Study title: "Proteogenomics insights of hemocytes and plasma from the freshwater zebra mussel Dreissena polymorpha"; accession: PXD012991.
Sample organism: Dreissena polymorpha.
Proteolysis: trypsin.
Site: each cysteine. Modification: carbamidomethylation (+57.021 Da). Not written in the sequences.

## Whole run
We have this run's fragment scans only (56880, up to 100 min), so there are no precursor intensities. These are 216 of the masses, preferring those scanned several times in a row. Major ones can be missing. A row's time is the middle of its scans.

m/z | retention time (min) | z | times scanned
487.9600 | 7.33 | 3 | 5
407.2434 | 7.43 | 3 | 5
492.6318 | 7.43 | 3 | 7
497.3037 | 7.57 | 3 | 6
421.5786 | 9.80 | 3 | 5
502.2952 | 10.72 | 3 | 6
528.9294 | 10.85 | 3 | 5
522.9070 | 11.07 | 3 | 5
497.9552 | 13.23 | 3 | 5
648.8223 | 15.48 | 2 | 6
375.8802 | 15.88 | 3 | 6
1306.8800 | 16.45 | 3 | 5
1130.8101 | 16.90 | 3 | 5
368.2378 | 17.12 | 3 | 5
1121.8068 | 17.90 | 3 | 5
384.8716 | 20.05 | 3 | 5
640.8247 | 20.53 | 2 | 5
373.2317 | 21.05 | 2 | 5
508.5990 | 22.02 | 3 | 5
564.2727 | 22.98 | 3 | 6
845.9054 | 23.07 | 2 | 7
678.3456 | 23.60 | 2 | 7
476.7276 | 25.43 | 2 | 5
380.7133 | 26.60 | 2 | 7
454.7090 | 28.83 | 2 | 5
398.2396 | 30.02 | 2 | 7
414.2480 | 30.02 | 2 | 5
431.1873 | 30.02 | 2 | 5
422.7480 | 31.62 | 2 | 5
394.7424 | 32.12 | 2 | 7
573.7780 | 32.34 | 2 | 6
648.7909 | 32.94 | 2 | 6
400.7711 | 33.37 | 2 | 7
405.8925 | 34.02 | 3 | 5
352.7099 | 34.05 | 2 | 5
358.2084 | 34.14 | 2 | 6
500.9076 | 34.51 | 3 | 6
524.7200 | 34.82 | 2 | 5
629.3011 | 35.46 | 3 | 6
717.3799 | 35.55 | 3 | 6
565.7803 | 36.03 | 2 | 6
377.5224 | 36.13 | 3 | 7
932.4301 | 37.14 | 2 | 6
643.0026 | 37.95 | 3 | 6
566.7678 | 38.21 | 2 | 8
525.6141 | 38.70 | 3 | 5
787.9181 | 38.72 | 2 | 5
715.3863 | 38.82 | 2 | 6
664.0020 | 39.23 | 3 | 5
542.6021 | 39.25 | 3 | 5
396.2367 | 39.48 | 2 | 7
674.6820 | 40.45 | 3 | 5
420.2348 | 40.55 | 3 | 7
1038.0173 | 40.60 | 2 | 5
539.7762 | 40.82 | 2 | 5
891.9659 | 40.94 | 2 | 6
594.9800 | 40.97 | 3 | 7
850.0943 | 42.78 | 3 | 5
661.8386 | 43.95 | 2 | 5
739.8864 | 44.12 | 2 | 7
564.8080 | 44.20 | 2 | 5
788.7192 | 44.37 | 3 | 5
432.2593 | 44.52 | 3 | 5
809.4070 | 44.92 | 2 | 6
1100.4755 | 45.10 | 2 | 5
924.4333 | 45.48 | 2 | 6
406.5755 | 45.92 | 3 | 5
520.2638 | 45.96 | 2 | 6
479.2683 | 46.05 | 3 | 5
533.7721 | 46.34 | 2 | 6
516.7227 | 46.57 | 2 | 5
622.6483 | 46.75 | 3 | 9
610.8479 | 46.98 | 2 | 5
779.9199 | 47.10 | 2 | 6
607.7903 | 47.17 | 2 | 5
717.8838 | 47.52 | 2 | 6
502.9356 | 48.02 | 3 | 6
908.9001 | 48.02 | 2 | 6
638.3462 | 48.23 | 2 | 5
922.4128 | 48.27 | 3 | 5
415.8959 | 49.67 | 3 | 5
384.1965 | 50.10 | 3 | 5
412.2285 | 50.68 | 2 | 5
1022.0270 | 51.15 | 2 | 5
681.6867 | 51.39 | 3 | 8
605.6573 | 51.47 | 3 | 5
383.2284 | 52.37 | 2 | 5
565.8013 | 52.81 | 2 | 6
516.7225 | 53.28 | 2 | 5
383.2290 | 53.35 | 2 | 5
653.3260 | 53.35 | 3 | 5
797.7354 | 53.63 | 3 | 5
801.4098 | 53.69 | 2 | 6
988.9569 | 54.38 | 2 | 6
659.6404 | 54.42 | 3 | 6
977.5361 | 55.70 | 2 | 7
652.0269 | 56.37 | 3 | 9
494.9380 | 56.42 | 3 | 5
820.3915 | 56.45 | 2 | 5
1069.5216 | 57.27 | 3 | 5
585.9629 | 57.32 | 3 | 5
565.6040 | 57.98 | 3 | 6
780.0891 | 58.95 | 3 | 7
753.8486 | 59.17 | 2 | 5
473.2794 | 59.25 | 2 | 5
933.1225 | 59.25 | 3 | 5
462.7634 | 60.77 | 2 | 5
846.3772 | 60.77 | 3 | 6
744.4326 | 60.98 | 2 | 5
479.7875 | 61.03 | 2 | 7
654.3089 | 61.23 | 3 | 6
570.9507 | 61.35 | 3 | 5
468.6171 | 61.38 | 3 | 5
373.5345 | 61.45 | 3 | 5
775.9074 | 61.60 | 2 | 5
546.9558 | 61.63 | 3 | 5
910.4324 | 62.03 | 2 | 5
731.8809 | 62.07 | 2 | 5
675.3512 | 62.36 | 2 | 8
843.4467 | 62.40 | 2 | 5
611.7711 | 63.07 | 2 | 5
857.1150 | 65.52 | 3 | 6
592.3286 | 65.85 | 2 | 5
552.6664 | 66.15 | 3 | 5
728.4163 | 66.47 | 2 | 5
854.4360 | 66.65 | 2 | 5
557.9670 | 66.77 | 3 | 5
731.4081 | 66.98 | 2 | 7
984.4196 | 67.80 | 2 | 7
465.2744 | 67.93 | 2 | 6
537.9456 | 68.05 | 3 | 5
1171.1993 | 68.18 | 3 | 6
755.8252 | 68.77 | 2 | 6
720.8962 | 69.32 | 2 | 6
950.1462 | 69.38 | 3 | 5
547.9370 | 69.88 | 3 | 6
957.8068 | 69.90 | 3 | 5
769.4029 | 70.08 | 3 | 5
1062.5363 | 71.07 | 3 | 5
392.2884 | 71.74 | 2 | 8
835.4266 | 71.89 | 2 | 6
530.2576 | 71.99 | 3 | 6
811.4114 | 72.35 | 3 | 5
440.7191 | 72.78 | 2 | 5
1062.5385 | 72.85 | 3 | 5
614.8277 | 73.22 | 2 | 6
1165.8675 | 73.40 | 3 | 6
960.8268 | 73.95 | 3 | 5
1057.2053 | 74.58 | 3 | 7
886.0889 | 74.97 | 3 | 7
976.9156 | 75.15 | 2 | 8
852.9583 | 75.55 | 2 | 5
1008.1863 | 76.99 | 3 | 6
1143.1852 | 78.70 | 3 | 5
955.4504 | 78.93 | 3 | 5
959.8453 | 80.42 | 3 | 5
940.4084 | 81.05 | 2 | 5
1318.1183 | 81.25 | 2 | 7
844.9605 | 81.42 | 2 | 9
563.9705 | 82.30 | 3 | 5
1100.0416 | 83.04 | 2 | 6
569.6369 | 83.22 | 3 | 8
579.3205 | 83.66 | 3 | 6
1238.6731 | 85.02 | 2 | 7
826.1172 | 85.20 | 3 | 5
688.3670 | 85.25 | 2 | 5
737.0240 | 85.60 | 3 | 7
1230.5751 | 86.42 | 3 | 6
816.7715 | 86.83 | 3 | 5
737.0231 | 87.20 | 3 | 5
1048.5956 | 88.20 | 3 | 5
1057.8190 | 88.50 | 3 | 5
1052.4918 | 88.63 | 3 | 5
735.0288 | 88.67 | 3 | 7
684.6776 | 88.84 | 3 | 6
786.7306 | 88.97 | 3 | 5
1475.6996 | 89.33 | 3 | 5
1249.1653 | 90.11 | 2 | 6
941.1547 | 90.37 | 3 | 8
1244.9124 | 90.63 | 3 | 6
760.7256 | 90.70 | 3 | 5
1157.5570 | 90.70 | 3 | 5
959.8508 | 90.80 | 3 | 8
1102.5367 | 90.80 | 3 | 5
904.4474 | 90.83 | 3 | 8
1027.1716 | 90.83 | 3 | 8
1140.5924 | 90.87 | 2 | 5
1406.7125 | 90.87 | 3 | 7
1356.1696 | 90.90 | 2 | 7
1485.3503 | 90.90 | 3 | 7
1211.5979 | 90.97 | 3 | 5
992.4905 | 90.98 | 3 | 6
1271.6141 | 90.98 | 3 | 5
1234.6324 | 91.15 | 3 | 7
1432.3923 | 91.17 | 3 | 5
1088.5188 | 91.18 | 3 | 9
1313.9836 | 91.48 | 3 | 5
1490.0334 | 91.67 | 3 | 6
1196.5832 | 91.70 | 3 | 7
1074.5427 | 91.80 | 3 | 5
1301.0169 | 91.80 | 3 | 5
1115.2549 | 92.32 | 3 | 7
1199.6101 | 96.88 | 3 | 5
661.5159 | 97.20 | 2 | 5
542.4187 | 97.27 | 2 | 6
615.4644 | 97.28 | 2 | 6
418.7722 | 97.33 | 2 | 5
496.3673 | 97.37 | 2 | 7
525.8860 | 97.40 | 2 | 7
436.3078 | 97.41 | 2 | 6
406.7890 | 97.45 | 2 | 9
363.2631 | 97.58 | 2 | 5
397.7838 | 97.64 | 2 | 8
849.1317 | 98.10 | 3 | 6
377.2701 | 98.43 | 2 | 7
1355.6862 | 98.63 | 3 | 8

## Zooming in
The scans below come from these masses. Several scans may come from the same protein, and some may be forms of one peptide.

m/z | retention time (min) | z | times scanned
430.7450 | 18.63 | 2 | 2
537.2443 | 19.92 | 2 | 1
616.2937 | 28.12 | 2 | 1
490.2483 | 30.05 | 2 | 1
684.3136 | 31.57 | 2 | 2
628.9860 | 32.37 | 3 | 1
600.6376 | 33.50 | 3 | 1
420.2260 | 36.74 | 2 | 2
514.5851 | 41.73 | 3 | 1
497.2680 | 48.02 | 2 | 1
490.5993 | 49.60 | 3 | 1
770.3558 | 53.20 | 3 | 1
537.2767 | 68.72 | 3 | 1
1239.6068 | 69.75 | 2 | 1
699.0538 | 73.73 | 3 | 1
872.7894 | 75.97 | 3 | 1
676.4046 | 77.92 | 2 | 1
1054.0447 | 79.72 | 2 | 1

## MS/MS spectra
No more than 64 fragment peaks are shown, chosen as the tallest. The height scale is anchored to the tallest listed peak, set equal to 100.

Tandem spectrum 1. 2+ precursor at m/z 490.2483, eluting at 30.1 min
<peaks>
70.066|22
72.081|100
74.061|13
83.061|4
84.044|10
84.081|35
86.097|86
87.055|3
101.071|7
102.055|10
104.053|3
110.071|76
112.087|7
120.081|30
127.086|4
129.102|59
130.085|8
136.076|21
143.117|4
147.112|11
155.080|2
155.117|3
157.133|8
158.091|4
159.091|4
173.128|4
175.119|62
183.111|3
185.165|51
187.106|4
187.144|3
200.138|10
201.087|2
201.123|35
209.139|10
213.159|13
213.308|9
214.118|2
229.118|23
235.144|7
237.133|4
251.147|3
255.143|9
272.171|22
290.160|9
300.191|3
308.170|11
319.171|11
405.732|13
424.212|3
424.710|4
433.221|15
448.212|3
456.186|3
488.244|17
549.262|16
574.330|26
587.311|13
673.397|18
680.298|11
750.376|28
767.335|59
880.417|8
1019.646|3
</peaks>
Peak identities:
175.119	y1+
319.171	y3+
448.212	y4+
549.262	y5+
680.298	y6+
767.335	y7+
880.417	y8+
213.159	b2+
300.191	b3+
158.091	y1-NH3+
185.165	a2+
72.081	V immonium
74.061	T immonium
84.044	E-H2O immonium
86.097	L/I immonium
102.055	E immonium
104.053	M immonium
112.087	R-NH3 immonium
Matches:
1. VLSMTEGSR [firm]
From: 26S proteasome regulatory subunit RPN2 C-terminal domain-containing protein (DPMN_138213, A0A9D4G6W6)

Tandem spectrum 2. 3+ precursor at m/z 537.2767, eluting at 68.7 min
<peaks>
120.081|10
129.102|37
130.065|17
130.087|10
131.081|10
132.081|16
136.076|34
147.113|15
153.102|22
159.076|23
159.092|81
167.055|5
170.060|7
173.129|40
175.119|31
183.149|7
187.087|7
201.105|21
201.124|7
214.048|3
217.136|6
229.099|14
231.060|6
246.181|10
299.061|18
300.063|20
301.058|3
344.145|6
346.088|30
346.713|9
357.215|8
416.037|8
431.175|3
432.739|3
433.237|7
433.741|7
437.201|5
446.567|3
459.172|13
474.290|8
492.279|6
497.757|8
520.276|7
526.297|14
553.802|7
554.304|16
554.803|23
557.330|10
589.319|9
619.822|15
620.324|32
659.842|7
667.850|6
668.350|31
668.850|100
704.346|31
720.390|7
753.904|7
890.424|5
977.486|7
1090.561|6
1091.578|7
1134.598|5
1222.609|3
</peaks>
Peak identities:
147.113	y1+
246.181	y2+
474.290	y4+
589.319	y5+
704.346	y6+
890.424	y7+
201.124	b2+
557.330	b5+
720.390	b6+
129.102	y1-H2O+
130.087	y1-NH3+
437.201	y7-NH3++
173.129	a2+
344.145	internal DDL
346.088	internal DDD
357.215	internal KLD
459.172	internal DDDL
520.276	internal KLDY
136.076	Y immonium
159.092	W immonium
Matches:
1. SIKLDYWDDDLVK [firm]
From: Uncharacterized protein (DPMN_026635, A0A9D4LRI0)

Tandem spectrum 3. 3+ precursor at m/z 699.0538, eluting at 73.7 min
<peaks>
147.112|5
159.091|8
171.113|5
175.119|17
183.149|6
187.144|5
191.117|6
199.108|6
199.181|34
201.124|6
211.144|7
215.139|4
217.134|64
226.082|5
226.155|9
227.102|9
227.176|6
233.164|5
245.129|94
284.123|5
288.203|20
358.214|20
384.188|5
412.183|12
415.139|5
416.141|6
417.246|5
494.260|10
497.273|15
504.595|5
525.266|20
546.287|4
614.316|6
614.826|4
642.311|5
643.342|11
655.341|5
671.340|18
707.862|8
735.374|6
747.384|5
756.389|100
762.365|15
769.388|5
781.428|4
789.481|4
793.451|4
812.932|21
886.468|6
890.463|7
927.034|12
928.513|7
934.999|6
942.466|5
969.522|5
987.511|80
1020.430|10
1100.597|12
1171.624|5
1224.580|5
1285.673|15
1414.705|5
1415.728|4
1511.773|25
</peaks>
Peak identities:
175.119	y1+
288.203	y2+
417.246	y3+
546.287	y4+
762.365	y6+
890.463	y7+
987.511	y8+
494.260	y8++
1100.597	y9+
1171.624	y10+
614.826	y11++
1285.673	y12+
643.342	y12++
1414.705	y13+
707.862	y13++
1511.773	y14+
756.389	y14++
812.932	y15++
886.468	y16++
934.999	y17++
227.176	b2+
747.384	y14-H2O++
199.181	a2+
183.149	internal IP-CO
199.108	internal PE-CO
211.144	internal IP
217.134	internal PF-CO
226.155	internal PK
227.102	internal PE
245.129	internal PF
284.123	internal PEG
358.214	internal IPF
412.183	internal PEGGA
525.266	internal PEGGAL
Matches:
1. LIPFLPEGGALPKSEEELR [firm]
From: DEUBAD domain-containing protein (DPMN_158991, A0A9D4EMF5)

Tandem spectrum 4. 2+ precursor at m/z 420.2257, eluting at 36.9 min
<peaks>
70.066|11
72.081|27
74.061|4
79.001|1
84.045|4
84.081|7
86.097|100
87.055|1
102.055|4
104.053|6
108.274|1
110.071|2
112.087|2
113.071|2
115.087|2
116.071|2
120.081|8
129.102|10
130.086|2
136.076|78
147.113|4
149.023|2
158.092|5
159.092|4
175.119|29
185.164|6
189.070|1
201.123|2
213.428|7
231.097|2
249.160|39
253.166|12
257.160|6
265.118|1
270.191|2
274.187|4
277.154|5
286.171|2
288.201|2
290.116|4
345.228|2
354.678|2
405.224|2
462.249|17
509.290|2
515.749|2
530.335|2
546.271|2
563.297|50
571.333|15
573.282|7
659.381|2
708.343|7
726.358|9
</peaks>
Peak identities:
175.119	y1+
274.187	y2+
405.224	y3+
462.249	y4+
563.297	y5+
726.358	y6+
277.154	b2+
158.092	y1-NH3+
257.160	y2-NH3+
546.271	y5-NH3+
708.343	y6-H2O+
354.678	y6-H2O++
249.160	a2+
189.070	internal GM
265.118	internal YT
290.116	internal TGM
72.081	V immonium
74.061	T immonium
86.097	L/I immonium
104.053	M immonium
112.087	R-NH3 immonium
136.076	Y immonium
Matches:
1. LYTGMVR [firm]
From: Uncharacterized protein (DPMN_026635, A0A9D4LRI0)

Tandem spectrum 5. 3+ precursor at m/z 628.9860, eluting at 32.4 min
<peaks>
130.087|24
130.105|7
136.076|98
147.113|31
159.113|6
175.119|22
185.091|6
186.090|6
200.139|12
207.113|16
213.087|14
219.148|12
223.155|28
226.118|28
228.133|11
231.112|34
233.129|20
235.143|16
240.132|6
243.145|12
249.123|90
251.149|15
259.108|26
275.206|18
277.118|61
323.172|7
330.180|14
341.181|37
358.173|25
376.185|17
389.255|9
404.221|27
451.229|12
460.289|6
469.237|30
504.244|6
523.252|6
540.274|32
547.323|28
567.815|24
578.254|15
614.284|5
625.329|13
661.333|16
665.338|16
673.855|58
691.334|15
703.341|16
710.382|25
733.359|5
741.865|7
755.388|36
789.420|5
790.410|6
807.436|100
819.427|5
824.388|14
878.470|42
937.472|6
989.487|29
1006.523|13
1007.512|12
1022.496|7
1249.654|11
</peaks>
Peak identities:
147.113	y1+
275.206	y2+
389.255	y3+
460.289	y4+
547.323	y5+
710.382	y6+
807.436	y7+
404.221	y7++
878.470	y8+
1006.523	y9+
567.815	y10++
1249.654	y11+
625.329	y11++
673.855	y12++
755.388	y13++
277.118	b2+
376.185	b3+
504.244	b8++
130.087	y1-NH3+
789.420	y7-H2O+
790.410	y7-NH3+
665.338	y12-NH3++
259.108	b2-H2O+
358.173	b3-H2O+
249.123	a2+
185.091	internal PD-CO
213.087	internal PD
243.145	internal NK
341.181	internal PDK
469.237	internal PDKQ
540.274	internal PDKQA
661.333	internal PYSANK
136.076	Y immonium
Matches:
1. EFVYPDKQAPYSANKK [firm]
From: Uncharacterized protein (DPMN_026635, A0A9D4LRI0)

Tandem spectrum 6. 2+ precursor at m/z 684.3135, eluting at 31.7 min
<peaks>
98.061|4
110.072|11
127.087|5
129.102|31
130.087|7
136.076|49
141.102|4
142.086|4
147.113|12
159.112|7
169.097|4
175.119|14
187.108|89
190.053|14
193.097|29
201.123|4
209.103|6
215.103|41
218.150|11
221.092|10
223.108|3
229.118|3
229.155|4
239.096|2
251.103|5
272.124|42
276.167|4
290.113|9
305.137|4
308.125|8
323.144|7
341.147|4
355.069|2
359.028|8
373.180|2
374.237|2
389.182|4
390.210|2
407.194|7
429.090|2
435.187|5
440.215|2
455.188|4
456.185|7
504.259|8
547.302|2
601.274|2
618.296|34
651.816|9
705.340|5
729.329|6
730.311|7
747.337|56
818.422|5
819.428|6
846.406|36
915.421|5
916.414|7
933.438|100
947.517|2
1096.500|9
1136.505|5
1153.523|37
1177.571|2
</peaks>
Peak identities:
175.119	y1+
276.167	y2+
390.210	y3+
618.296	y5+
747.337	y6+
846.406	y7+
933.438	y8+
1096.500	y9+
1153.523	y10+
215.103	b2+
272.124	b3+
435.187	b4+
373.180	y3-NH3+
601.274	y5-NH3+
729.329	y6-H2O+
730.311	y6-NH3+
915.421	y8-H2O+
916.414	y8-NH3+
1136.505	y10-NH3+
187.108	a2+
407.194	a4+
193.097	internal GY-CO
201.123	internal VE-CO
221.092	internal GY
223.108	internal YS-CO
229.118	internal VE
251.103	internal YS
290.113	internal GYS-H2O
308.125	internal GYS
136.076	Y immonium
Matches:
1. DVGYSVENNNTR [firm]
From: Uncharacterized protein (DPMN_026635, A0A9D4LRI0)

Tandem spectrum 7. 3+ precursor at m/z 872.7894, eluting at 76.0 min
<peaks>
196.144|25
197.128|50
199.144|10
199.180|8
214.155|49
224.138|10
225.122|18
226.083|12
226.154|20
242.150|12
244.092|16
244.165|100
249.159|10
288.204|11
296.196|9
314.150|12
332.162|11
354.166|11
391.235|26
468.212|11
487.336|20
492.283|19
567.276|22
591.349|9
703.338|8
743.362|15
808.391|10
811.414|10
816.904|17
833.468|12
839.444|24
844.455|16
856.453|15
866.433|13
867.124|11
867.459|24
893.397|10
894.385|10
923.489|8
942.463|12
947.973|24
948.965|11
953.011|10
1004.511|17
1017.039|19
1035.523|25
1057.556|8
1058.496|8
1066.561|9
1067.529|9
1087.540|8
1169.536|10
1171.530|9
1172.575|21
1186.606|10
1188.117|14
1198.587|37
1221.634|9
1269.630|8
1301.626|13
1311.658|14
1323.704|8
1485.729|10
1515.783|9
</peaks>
Peak identities:
244.165	y2+
391.235	y3+
492.283	y4+
591.349	y5+
1311.658	y11+
839.444	y14++
953.011	y16++
1017.039	y17++
1066.561	y18++
1188.117	y20++
242.150	b2+
226.154	y2-H2O+
1057.556	y18-H2O++
224.138	b2-H2O+
225.122	b2-NH3+
354.166	b3-NH3+
468.212	b4-NH3+
567.276	b5-NH3+
808.391	b7-H2O+
816.904	b14-H2O++
866.433	b15-H2O++
947.973	b16-H2O++
1004.511	b17-H2O++
214.155	a2+
867.124	prec-NH3+++
226.083	internal EN-H2O
244.092	internal EN
867.459	prec-NH3+++ M+1
Matches:
1. QIENVQNLPIRDDDVYLVTFPK [good]
From: Sulfotransferase domain-containing protein (DPMN_012681, A0A9D4N6A5)

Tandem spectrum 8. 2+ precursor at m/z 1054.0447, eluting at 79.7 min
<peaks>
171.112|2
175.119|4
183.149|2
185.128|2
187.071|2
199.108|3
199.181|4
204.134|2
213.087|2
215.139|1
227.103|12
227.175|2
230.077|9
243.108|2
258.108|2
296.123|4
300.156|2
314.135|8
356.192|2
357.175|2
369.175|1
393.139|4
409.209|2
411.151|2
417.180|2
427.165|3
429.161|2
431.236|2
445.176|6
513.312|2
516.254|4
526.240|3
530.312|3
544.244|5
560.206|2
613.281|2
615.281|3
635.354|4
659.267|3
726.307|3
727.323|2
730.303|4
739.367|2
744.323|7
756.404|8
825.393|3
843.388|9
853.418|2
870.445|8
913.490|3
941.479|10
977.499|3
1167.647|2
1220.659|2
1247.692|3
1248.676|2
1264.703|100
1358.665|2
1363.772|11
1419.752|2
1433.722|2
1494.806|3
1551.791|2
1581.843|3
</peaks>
Peak identities:
175.119	y1+
431.236	y3+
756.404	y6+
870.445	y7+
941.479	y8+
1167.647	y10+
1264.703	y11+
1363.772	y12+
1494.806	y13+
1581.843	y14+
185.128	b2+
300.156	b3+
613.281	b6+
744.323	b7+
843.388	b8+
739.367	y6-NH3+
853.418	y7-NH3+
726.307	b7-H2O+
199.108	internal PE-CO
199.181	internal IL-CO
213.087	internal DP
227.103	internal PE
227.175	internal IL
296.123	internal PES-H2O
314.135	internal PES
356.192	internal VQQ
357.175	internal EVQ
429.161	internal DPES
445.176	internal PESM
544.244	internal PESMV
Matches:
1. ALDPESMVPILANPEVQQR [firm]
From: DEUBAD domain-containing protein (DPMN_158991, A0A9D4EMF5)

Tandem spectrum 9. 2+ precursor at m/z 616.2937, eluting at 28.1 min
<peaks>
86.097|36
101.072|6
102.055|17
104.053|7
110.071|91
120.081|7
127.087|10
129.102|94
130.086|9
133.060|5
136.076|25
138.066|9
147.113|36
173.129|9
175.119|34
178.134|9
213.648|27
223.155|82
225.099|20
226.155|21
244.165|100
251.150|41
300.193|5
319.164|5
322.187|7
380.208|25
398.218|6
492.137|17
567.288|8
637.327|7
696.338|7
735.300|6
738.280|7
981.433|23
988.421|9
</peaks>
Peak identities:
147.113	y1+
244.165	y2+
735.300	y6+
981.433	y8+
251.150	b2+
398.218	b3+
988.421	b8+
129.102	y1-H2O+
130.086	y1-NH3+
226.155	y2-H2O+
380.208	b3-H2O+
223.155	a2+
492.137	internal SCED
86.097	L/I immonium
102.055	E immonium
110.071	H immonium
120.081	F immonium
Matches:
1. HIFVSCEDPK [firm]
From: Uncharacterized protein (DPMN_026635, A0A9D4LRI0)

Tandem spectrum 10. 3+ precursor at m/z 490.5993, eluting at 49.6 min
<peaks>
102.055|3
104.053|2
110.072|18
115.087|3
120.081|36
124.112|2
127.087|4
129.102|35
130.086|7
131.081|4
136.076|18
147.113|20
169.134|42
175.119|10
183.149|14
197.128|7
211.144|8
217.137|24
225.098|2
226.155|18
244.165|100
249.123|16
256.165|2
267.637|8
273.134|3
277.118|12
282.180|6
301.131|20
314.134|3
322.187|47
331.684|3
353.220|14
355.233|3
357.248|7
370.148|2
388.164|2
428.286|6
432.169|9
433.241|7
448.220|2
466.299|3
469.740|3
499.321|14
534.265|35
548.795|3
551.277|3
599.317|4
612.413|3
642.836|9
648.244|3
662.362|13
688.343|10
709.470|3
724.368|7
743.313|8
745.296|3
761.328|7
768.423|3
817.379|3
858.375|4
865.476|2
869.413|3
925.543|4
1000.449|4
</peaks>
Peak identities:
147.113	y1+
244.165	y2+
357.248	y3+
428.286	y4+
499.321	y5+
612.413	y6+
709.470	y7+
355.233	y7++
925.543	y9+
273.134	b4++
761.328	b6+
858.375	b7+
129.102	y1-H2O+
130.086	y1-NH3+
226.155	y2-H2O+
743.313	b6-H2O+
217.137	a2+
256.165	internal LAA
282.180	internal PLA
314.134	internal SEP
353.220	internal PLAA
370.148	internal YHS-H2O
388.164	internal YHS
432.169	internal MYH
466.299	internal PLAAI
102.055	E immonium
104.053	M immonium
110.072	H immonium
136.076	Y immonium
Matches:
1. LMYHSEPLAAIPK [firm]
From: Uncharacterized protein (DPMN_026635, A0A9D4LRI0)

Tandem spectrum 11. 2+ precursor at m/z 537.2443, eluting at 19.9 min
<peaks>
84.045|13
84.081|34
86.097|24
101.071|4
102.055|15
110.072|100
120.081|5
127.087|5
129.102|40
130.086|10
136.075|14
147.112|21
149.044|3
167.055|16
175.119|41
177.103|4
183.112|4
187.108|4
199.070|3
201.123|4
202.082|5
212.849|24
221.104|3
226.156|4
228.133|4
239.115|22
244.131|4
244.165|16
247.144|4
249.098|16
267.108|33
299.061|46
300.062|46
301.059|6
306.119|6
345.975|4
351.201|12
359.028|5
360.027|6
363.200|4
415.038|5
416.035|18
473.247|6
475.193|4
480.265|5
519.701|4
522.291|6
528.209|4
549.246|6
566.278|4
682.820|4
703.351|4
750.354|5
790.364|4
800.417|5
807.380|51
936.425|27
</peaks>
Peak identities:
175.119	y1+
566.278	y4+
750.354	y6+
807.380	y7+
936.425	y8+
267.108	b2+
549.246	y4-NH3+
249.098	b2-H2O+
306.119	b3-H2O+
239.115	a2+
84.045	E-H2O immonium
102.055	E immonium
110.072	H immonium
136.075	Y immonium
Matches:
1. HEGPSPMYR [good]
From: Sulfotransferase domain-containing protein (DPMN_012681, A0A9D4N6A5)

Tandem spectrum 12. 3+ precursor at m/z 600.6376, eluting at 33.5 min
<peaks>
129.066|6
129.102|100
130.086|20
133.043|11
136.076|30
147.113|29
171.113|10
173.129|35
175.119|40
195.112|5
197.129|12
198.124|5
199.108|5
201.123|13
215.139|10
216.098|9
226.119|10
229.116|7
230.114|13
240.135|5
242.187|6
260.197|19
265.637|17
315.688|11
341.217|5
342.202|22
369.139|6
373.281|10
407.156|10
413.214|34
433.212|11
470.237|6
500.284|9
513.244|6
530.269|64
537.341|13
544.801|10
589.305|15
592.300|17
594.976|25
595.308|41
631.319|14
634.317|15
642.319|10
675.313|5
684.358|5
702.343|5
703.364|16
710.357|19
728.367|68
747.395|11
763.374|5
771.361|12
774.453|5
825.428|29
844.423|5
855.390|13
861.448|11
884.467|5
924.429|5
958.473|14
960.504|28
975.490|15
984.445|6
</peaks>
Peak identities:
175.119	y1+
433.212	y4+
530.269	y5+
265.637	y5++
631.319	y6+
728.367	y7+
825.428	y8+
413.214	y8++
470.237	y9++
634.317	b5+
747.395	b6+
861.448	b7+
975.490	b8+
684.358	b12++
513.244	y5-NH3+
710.357	y7-H2O+
844.423	b7-NH3+
958.473	b8-NH3+
407.156	internal NEY
136.076	Y immonium
Matches:
1. KVNEYLNNPPTPGSNR [firm]
From: DEUBAD domain-containing protein (DPMN_158991, A0A9D4EMF5)

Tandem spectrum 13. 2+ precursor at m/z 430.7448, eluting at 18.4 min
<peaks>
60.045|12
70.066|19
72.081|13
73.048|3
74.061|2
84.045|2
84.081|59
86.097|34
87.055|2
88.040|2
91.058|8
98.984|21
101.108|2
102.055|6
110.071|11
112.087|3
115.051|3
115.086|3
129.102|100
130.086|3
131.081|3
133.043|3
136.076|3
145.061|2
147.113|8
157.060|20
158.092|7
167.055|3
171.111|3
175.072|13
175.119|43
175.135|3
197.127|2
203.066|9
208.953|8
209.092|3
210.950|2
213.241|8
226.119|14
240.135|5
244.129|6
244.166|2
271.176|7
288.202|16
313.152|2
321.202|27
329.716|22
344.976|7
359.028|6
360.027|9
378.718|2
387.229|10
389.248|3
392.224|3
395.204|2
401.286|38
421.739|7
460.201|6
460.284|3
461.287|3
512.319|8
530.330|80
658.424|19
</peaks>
Peak identities:
175.119	y1+
288.202	y2+
401.286	y3+
530.330	y4+
658.424	y5+
329.716	y5++
387.229	y6++
203.066	b2+
460.201	b4+
158.092	y1-NH3+
271.176	y2-NH3+
512.319	y4-H2O+
321.202	y5-NH3++
378.718	y6-NH3++
313.152	b3-H2O+
60.045	a1+
175.072	a2+
421.739	prec-H2O++
244.129	internal DK
84.045	E-H2O immonium
84.081	K-NH3 immonium
86.097	L/I immonium
88.040	D immonium
101.108	K immonium
102.055	E immonium
112.087	R-NH3 immonium
Matches:
1. SDKELLR [firm]
From: Uncharacterized protein (DPMN_026635, A0A9D4LRI0)

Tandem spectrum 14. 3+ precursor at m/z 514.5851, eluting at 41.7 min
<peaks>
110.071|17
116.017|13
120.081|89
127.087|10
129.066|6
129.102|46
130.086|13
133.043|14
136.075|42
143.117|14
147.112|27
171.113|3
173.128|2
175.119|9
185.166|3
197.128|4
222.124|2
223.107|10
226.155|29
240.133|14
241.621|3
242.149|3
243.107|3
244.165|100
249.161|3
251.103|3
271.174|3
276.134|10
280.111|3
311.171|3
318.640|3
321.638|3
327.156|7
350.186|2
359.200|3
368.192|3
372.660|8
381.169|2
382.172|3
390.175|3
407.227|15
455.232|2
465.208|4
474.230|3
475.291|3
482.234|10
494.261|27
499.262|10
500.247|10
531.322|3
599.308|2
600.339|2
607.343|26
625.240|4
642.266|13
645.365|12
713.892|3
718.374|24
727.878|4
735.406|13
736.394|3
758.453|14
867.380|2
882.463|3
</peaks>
Peak identities:
147.112	y1+
244.165	y2+
407.227	y3+
494.261	y4+
607.343	y5+
735.406	y6+
882.463	y7+
500.247	b4+
129.102	y1-H2O+
130.086	y1-NH3+
226.155	y2-H2O+
718.374	y6-NH3+
359.200	y6-H2O++
240.133	b2-H2O+
368.192	b3-H2O+
482.234	b4-H2O+
241.621	b4-H2O++
642.266	b5-H2O+
321.638	b5-H2O++
223.107	internal SY-CO
242.149	internal QI
243.107	internal QN
251.103	internal SY
276.134	internal FQ
120.081	F immonium
133.043	C(cam) immonium
136.075	Y immonium
Matches:
1. EKQNCFQISYPK [firm]
From: Uncharacterized protein (DPMN_026635, A0A9D4LRI0)

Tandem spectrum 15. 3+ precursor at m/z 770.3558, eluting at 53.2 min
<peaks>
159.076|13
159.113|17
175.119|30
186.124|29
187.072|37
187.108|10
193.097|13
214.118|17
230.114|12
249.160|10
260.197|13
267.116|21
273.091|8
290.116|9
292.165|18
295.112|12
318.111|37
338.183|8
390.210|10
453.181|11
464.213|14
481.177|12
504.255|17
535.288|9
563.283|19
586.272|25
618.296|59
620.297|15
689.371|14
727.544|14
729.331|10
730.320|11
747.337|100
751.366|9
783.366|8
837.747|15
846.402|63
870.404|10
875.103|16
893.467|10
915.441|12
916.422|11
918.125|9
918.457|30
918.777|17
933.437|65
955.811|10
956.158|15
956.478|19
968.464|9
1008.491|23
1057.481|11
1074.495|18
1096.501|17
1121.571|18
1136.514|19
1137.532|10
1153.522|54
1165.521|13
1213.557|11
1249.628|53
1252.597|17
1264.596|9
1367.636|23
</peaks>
Compared with scan 6, the neutral mass is about 941.43 Da heavier. The peaks in common include scan 6's y1+, y3+, y5+, y6+, y7+, y8+, y9+ and y10+. Shifted by that mass: that scan's b3+ to 1213.557 (b11+ here).
Peak identities:
175.119	y1+
390.210	y3+
504.255	y4+
618.296	y5+
747.337	y6+
846.402	y7+
933.437	y8+
1096.501	y9+
1153.522	y10+
1252.597	y11+
1367.636	y12+
187.072	b2+
318.111	b3+
481.177	b4+
1057.481	b9+
1213.557	b11+
729.331	y6-H2O+
730.320	y6-NH3+
915.441	y8-H2O+
916.422	y8-NH3+
1136.514	y10-NH3+
159.076	a2+
290.116	a3+
453.181	a4+
159.113	internal SV-CO
187.108	internal SV
267.116	internal MY-CO
292.165	internal YK
295.112	internal MY
464.213	internal GYKD
Matches:
1. GEMYIGYKDVGYSVENNNTR [firm]
From: Uncharacterized protein (DPMN_026635, A0A9D4LRI0)

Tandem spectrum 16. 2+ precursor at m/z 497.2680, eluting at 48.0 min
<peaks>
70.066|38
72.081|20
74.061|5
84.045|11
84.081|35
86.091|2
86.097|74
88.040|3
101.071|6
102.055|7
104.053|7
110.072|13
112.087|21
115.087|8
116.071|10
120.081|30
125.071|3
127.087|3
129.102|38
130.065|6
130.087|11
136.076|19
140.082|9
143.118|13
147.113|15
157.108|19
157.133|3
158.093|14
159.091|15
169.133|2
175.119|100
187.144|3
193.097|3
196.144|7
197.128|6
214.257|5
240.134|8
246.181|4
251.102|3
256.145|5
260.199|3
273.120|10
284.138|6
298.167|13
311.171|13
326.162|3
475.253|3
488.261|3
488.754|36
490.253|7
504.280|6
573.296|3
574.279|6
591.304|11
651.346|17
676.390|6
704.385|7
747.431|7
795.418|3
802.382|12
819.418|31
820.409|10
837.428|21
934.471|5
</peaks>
Peak identities:
175.119	y1+
504.280	y4+
651.346	y5+
837.428	y6+
490.253	b3+
591.304	b4+
704.385	b5+
819.418	b6+
157.108	y1-H2O+
158.093	y1-NH3+
273.120	y2-NH3+
820.409	y6-NH3+
326.162	b2-NH3+
573.296	b4-H2O+
574.279	b4-NH3+
802.382	b6-NH3+
676.390	a5+
488.261	prec-H2O++
488.754	prec-NH3++
74.061	T immonium
86.097	L/I immonium
88.040	D immonium
112.087	R-NH3 immonium
120.081	F immonium
159.091	W immonium
Matches:
1. RWFTLDR [firm]
From: Uncharacterized protein (DPMN_026635, A0A9D4LRI0)

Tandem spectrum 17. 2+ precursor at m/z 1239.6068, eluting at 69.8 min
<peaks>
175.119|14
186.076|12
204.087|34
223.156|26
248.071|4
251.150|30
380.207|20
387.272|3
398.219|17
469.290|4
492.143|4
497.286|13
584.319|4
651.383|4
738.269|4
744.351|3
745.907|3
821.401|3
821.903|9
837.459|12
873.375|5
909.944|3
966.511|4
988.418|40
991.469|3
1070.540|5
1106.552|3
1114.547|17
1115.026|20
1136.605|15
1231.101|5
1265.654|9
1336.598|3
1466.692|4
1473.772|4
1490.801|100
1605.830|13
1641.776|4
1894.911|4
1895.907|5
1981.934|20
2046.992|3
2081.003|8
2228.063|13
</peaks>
Against scan 9, the neutral mass is about 1246.63 Da heavier. Shared peaks include that scan's b2+, b3+ and b8+. Moved by the same mass: scan 9's y2+ to 1490.801 (y12+ here), y6+ to 1981.934 (y16+ here), y8+ to 2228.063 (y18+ here).
Peak identities:
175.119	y1+
387.272	y3+
651.383	y5+
837.459	y6+
966.511	y7+
1136.605	y9+
1265.654	y10+
1490.801	y12+
745.907	y12++
1605.830	y13+
1894.911	y15+
1981.934	y16+
991.469	y16++
2081.003	y17+
2228.063	y18+
1114.547	y18++
251.150	b2+
398.219	b3+
497.286	b4+
584.319	b5+
744.351	b6+
988.418	b8+
1641.776	b14+
1473.772	y12-NH3+
380.207	b3-H2O+
223.156	a2+
469.290	a4+
1231.101	prec-NH3++
248.071	internal SC
492.143	internal SCED
1895.907	y15+ M+1
Matches:
1. HIFVSCEDPKEAVEWYTVIR [firm]
From: Uncharacterized protein (DPMN_026635, A0A9D4LRI0)

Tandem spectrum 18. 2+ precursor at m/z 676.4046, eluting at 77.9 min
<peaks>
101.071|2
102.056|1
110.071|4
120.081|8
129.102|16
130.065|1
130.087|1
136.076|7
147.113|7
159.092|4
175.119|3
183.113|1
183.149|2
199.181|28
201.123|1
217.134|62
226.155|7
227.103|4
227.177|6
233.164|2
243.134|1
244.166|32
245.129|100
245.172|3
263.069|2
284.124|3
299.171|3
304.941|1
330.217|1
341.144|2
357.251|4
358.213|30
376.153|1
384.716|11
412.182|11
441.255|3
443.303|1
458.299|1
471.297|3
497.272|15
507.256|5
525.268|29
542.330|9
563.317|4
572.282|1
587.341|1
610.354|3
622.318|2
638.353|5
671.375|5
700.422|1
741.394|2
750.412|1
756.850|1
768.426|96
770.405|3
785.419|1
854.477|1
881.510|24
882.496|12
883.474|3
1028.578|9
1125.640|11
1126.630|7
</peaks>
Compared with scan 3, this peptide measures about 743.34 Da lighter. The peaks in common include scan 3's b2+. Moved by the same mass: scan 3's y7+ to 147.113 (y1+ here), y8+ to 244.166 (y2+ here), y9+ to 357.251 (y3+ here), y12+ to 542.330 (y6+ here), y13+ to 671.375 (y7+ here).
Peak identities:
147.113	y1+
244.166	y2+
357.251	y3+
542.330	y6+
671.375	y7+
768.426	y8+
384.716	y8++
881.510	y9+
441.255	y9++
1028.578	y10+
1125.640	y11+
563.317	y11++
227.177	b2+
471.297	b4+
129.102	y1-H2O+
130.087	y1-NH3+
226.155	y2-H2O+
750.412	y8-H2O+
199.181	a2+
443.303	a4+
217.134	internal PF-CO
227.103	internal PE
245.129	internal PF
284.124	internal PEG
299.171	internal GGAL
341.144	internal PEGG
358.213	internal IPF
412.182	internal PEGGA
525.268	internal PEGGAL
102.056	E immonium
120.081	F immonium
Matches:
1. LIPFLPEGGALPK [firm]
From: DEUBAD domain-containing protein (DPMN_158991, A0A9D4EMF5)

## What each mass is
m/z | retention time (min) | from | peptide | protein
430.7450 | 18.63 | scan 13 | SDKELLR | Uncharacterized protein (A0A9D4LRI0)
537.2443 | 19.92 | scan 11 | HEGPSPMYR | Sulfotransferase domain-containing protein (A0A9D4N6A5)
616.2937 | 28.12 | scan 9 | HIFVSCEDPK | Uncharacterized protein (A0A9D4LRI0)
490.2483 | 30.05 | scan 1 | VLSMTEGSR | 26S proteasome regulatory subunit RPN2 C-terminal domain-containing protein (A0A9D4G6W6)
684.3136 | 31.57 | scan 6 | DVGYSVENNNTR | Uncharacterized protein (A0A9D4LRI0)
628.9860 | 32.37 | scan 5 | EFVYPDKQAPYSANKK | Uncharacterized protein (A0A9D4LRI0)
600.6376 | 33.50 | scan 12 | KVNEYLNNPPTPGSNR | DEUBAD domain-containing protein (A0A9D4EMF5)
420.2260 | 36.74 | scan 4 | LYTGMVR | Uncharacterized protein (A0A9D4LRI0)
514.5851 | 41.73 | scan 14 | EKQNCFQISYPK | Uncharacterized protein (A0A9D4LRI0)
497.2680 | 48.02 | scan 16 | RWFTLDR | Uncharacterized protein (A0A9D4LRI0)
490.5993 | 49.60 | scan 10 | LMYHSEPLAAIPK | Uncharacterized protein (A0A9D4LRI0)
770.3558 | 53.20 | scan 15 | GEMYIGYKDVGYSVENNNTR | Uncharacterized protein (A0A9D4LRI0)
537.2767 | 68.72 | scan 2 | SIKLDYWDDDLVK | Uncharacterized protein (A0A9D4LRI0)
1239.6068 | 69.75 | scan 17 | HIFVSCEDPKEAVEWYTVIR | Uncharacterized protein (A0A9D4LRI0)
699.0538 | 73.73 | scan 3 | LIPFLPEGGALPKSEEELR | DEUBAD domain-containing protein (A0A9D4EMF5)
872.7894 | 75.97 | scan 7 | QIENVQNLPIRDDDVYLVTFPK | Sulfotransferase domain-containing protein (A0A9D4N6A5)
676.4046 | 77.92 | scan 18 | LIPFLPEGGALPK | DEUBAD domain-containing protein (A0A9D4EMF5)
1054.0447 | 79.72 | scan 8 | ALDPESMVPILANPEVQQR | DEUBAD domain-containing protein (A0A9D4EMF5)

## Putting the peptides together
- Scans 2, 4, 5, 6, 9, 10, 13, 14, 15, 16 and 17: 11 peptides of Uncharacterized protein (DPMN_026635, A0A9D4LRI0). These scans cover residues 61-73, 101-107, 119-134, 190-201, 207-226, 272-278, 281-313 and 362-368 of its 371 residues.
- Scans 3, 8, 12 and 18: 4 peptides of DEUBAD domain-containing protein (DPMN_158991, A0A9D4EMF5). These scans cover residues 19-34 and 187-224 of its 295 residues.
- Scans 7 and 11: 2 peptides of Sulfotransferase domain-containing protein (DPMN_012681, A0A9D4N6A5). These scans cover residues 41-62 and 257-265 of its 303 residues.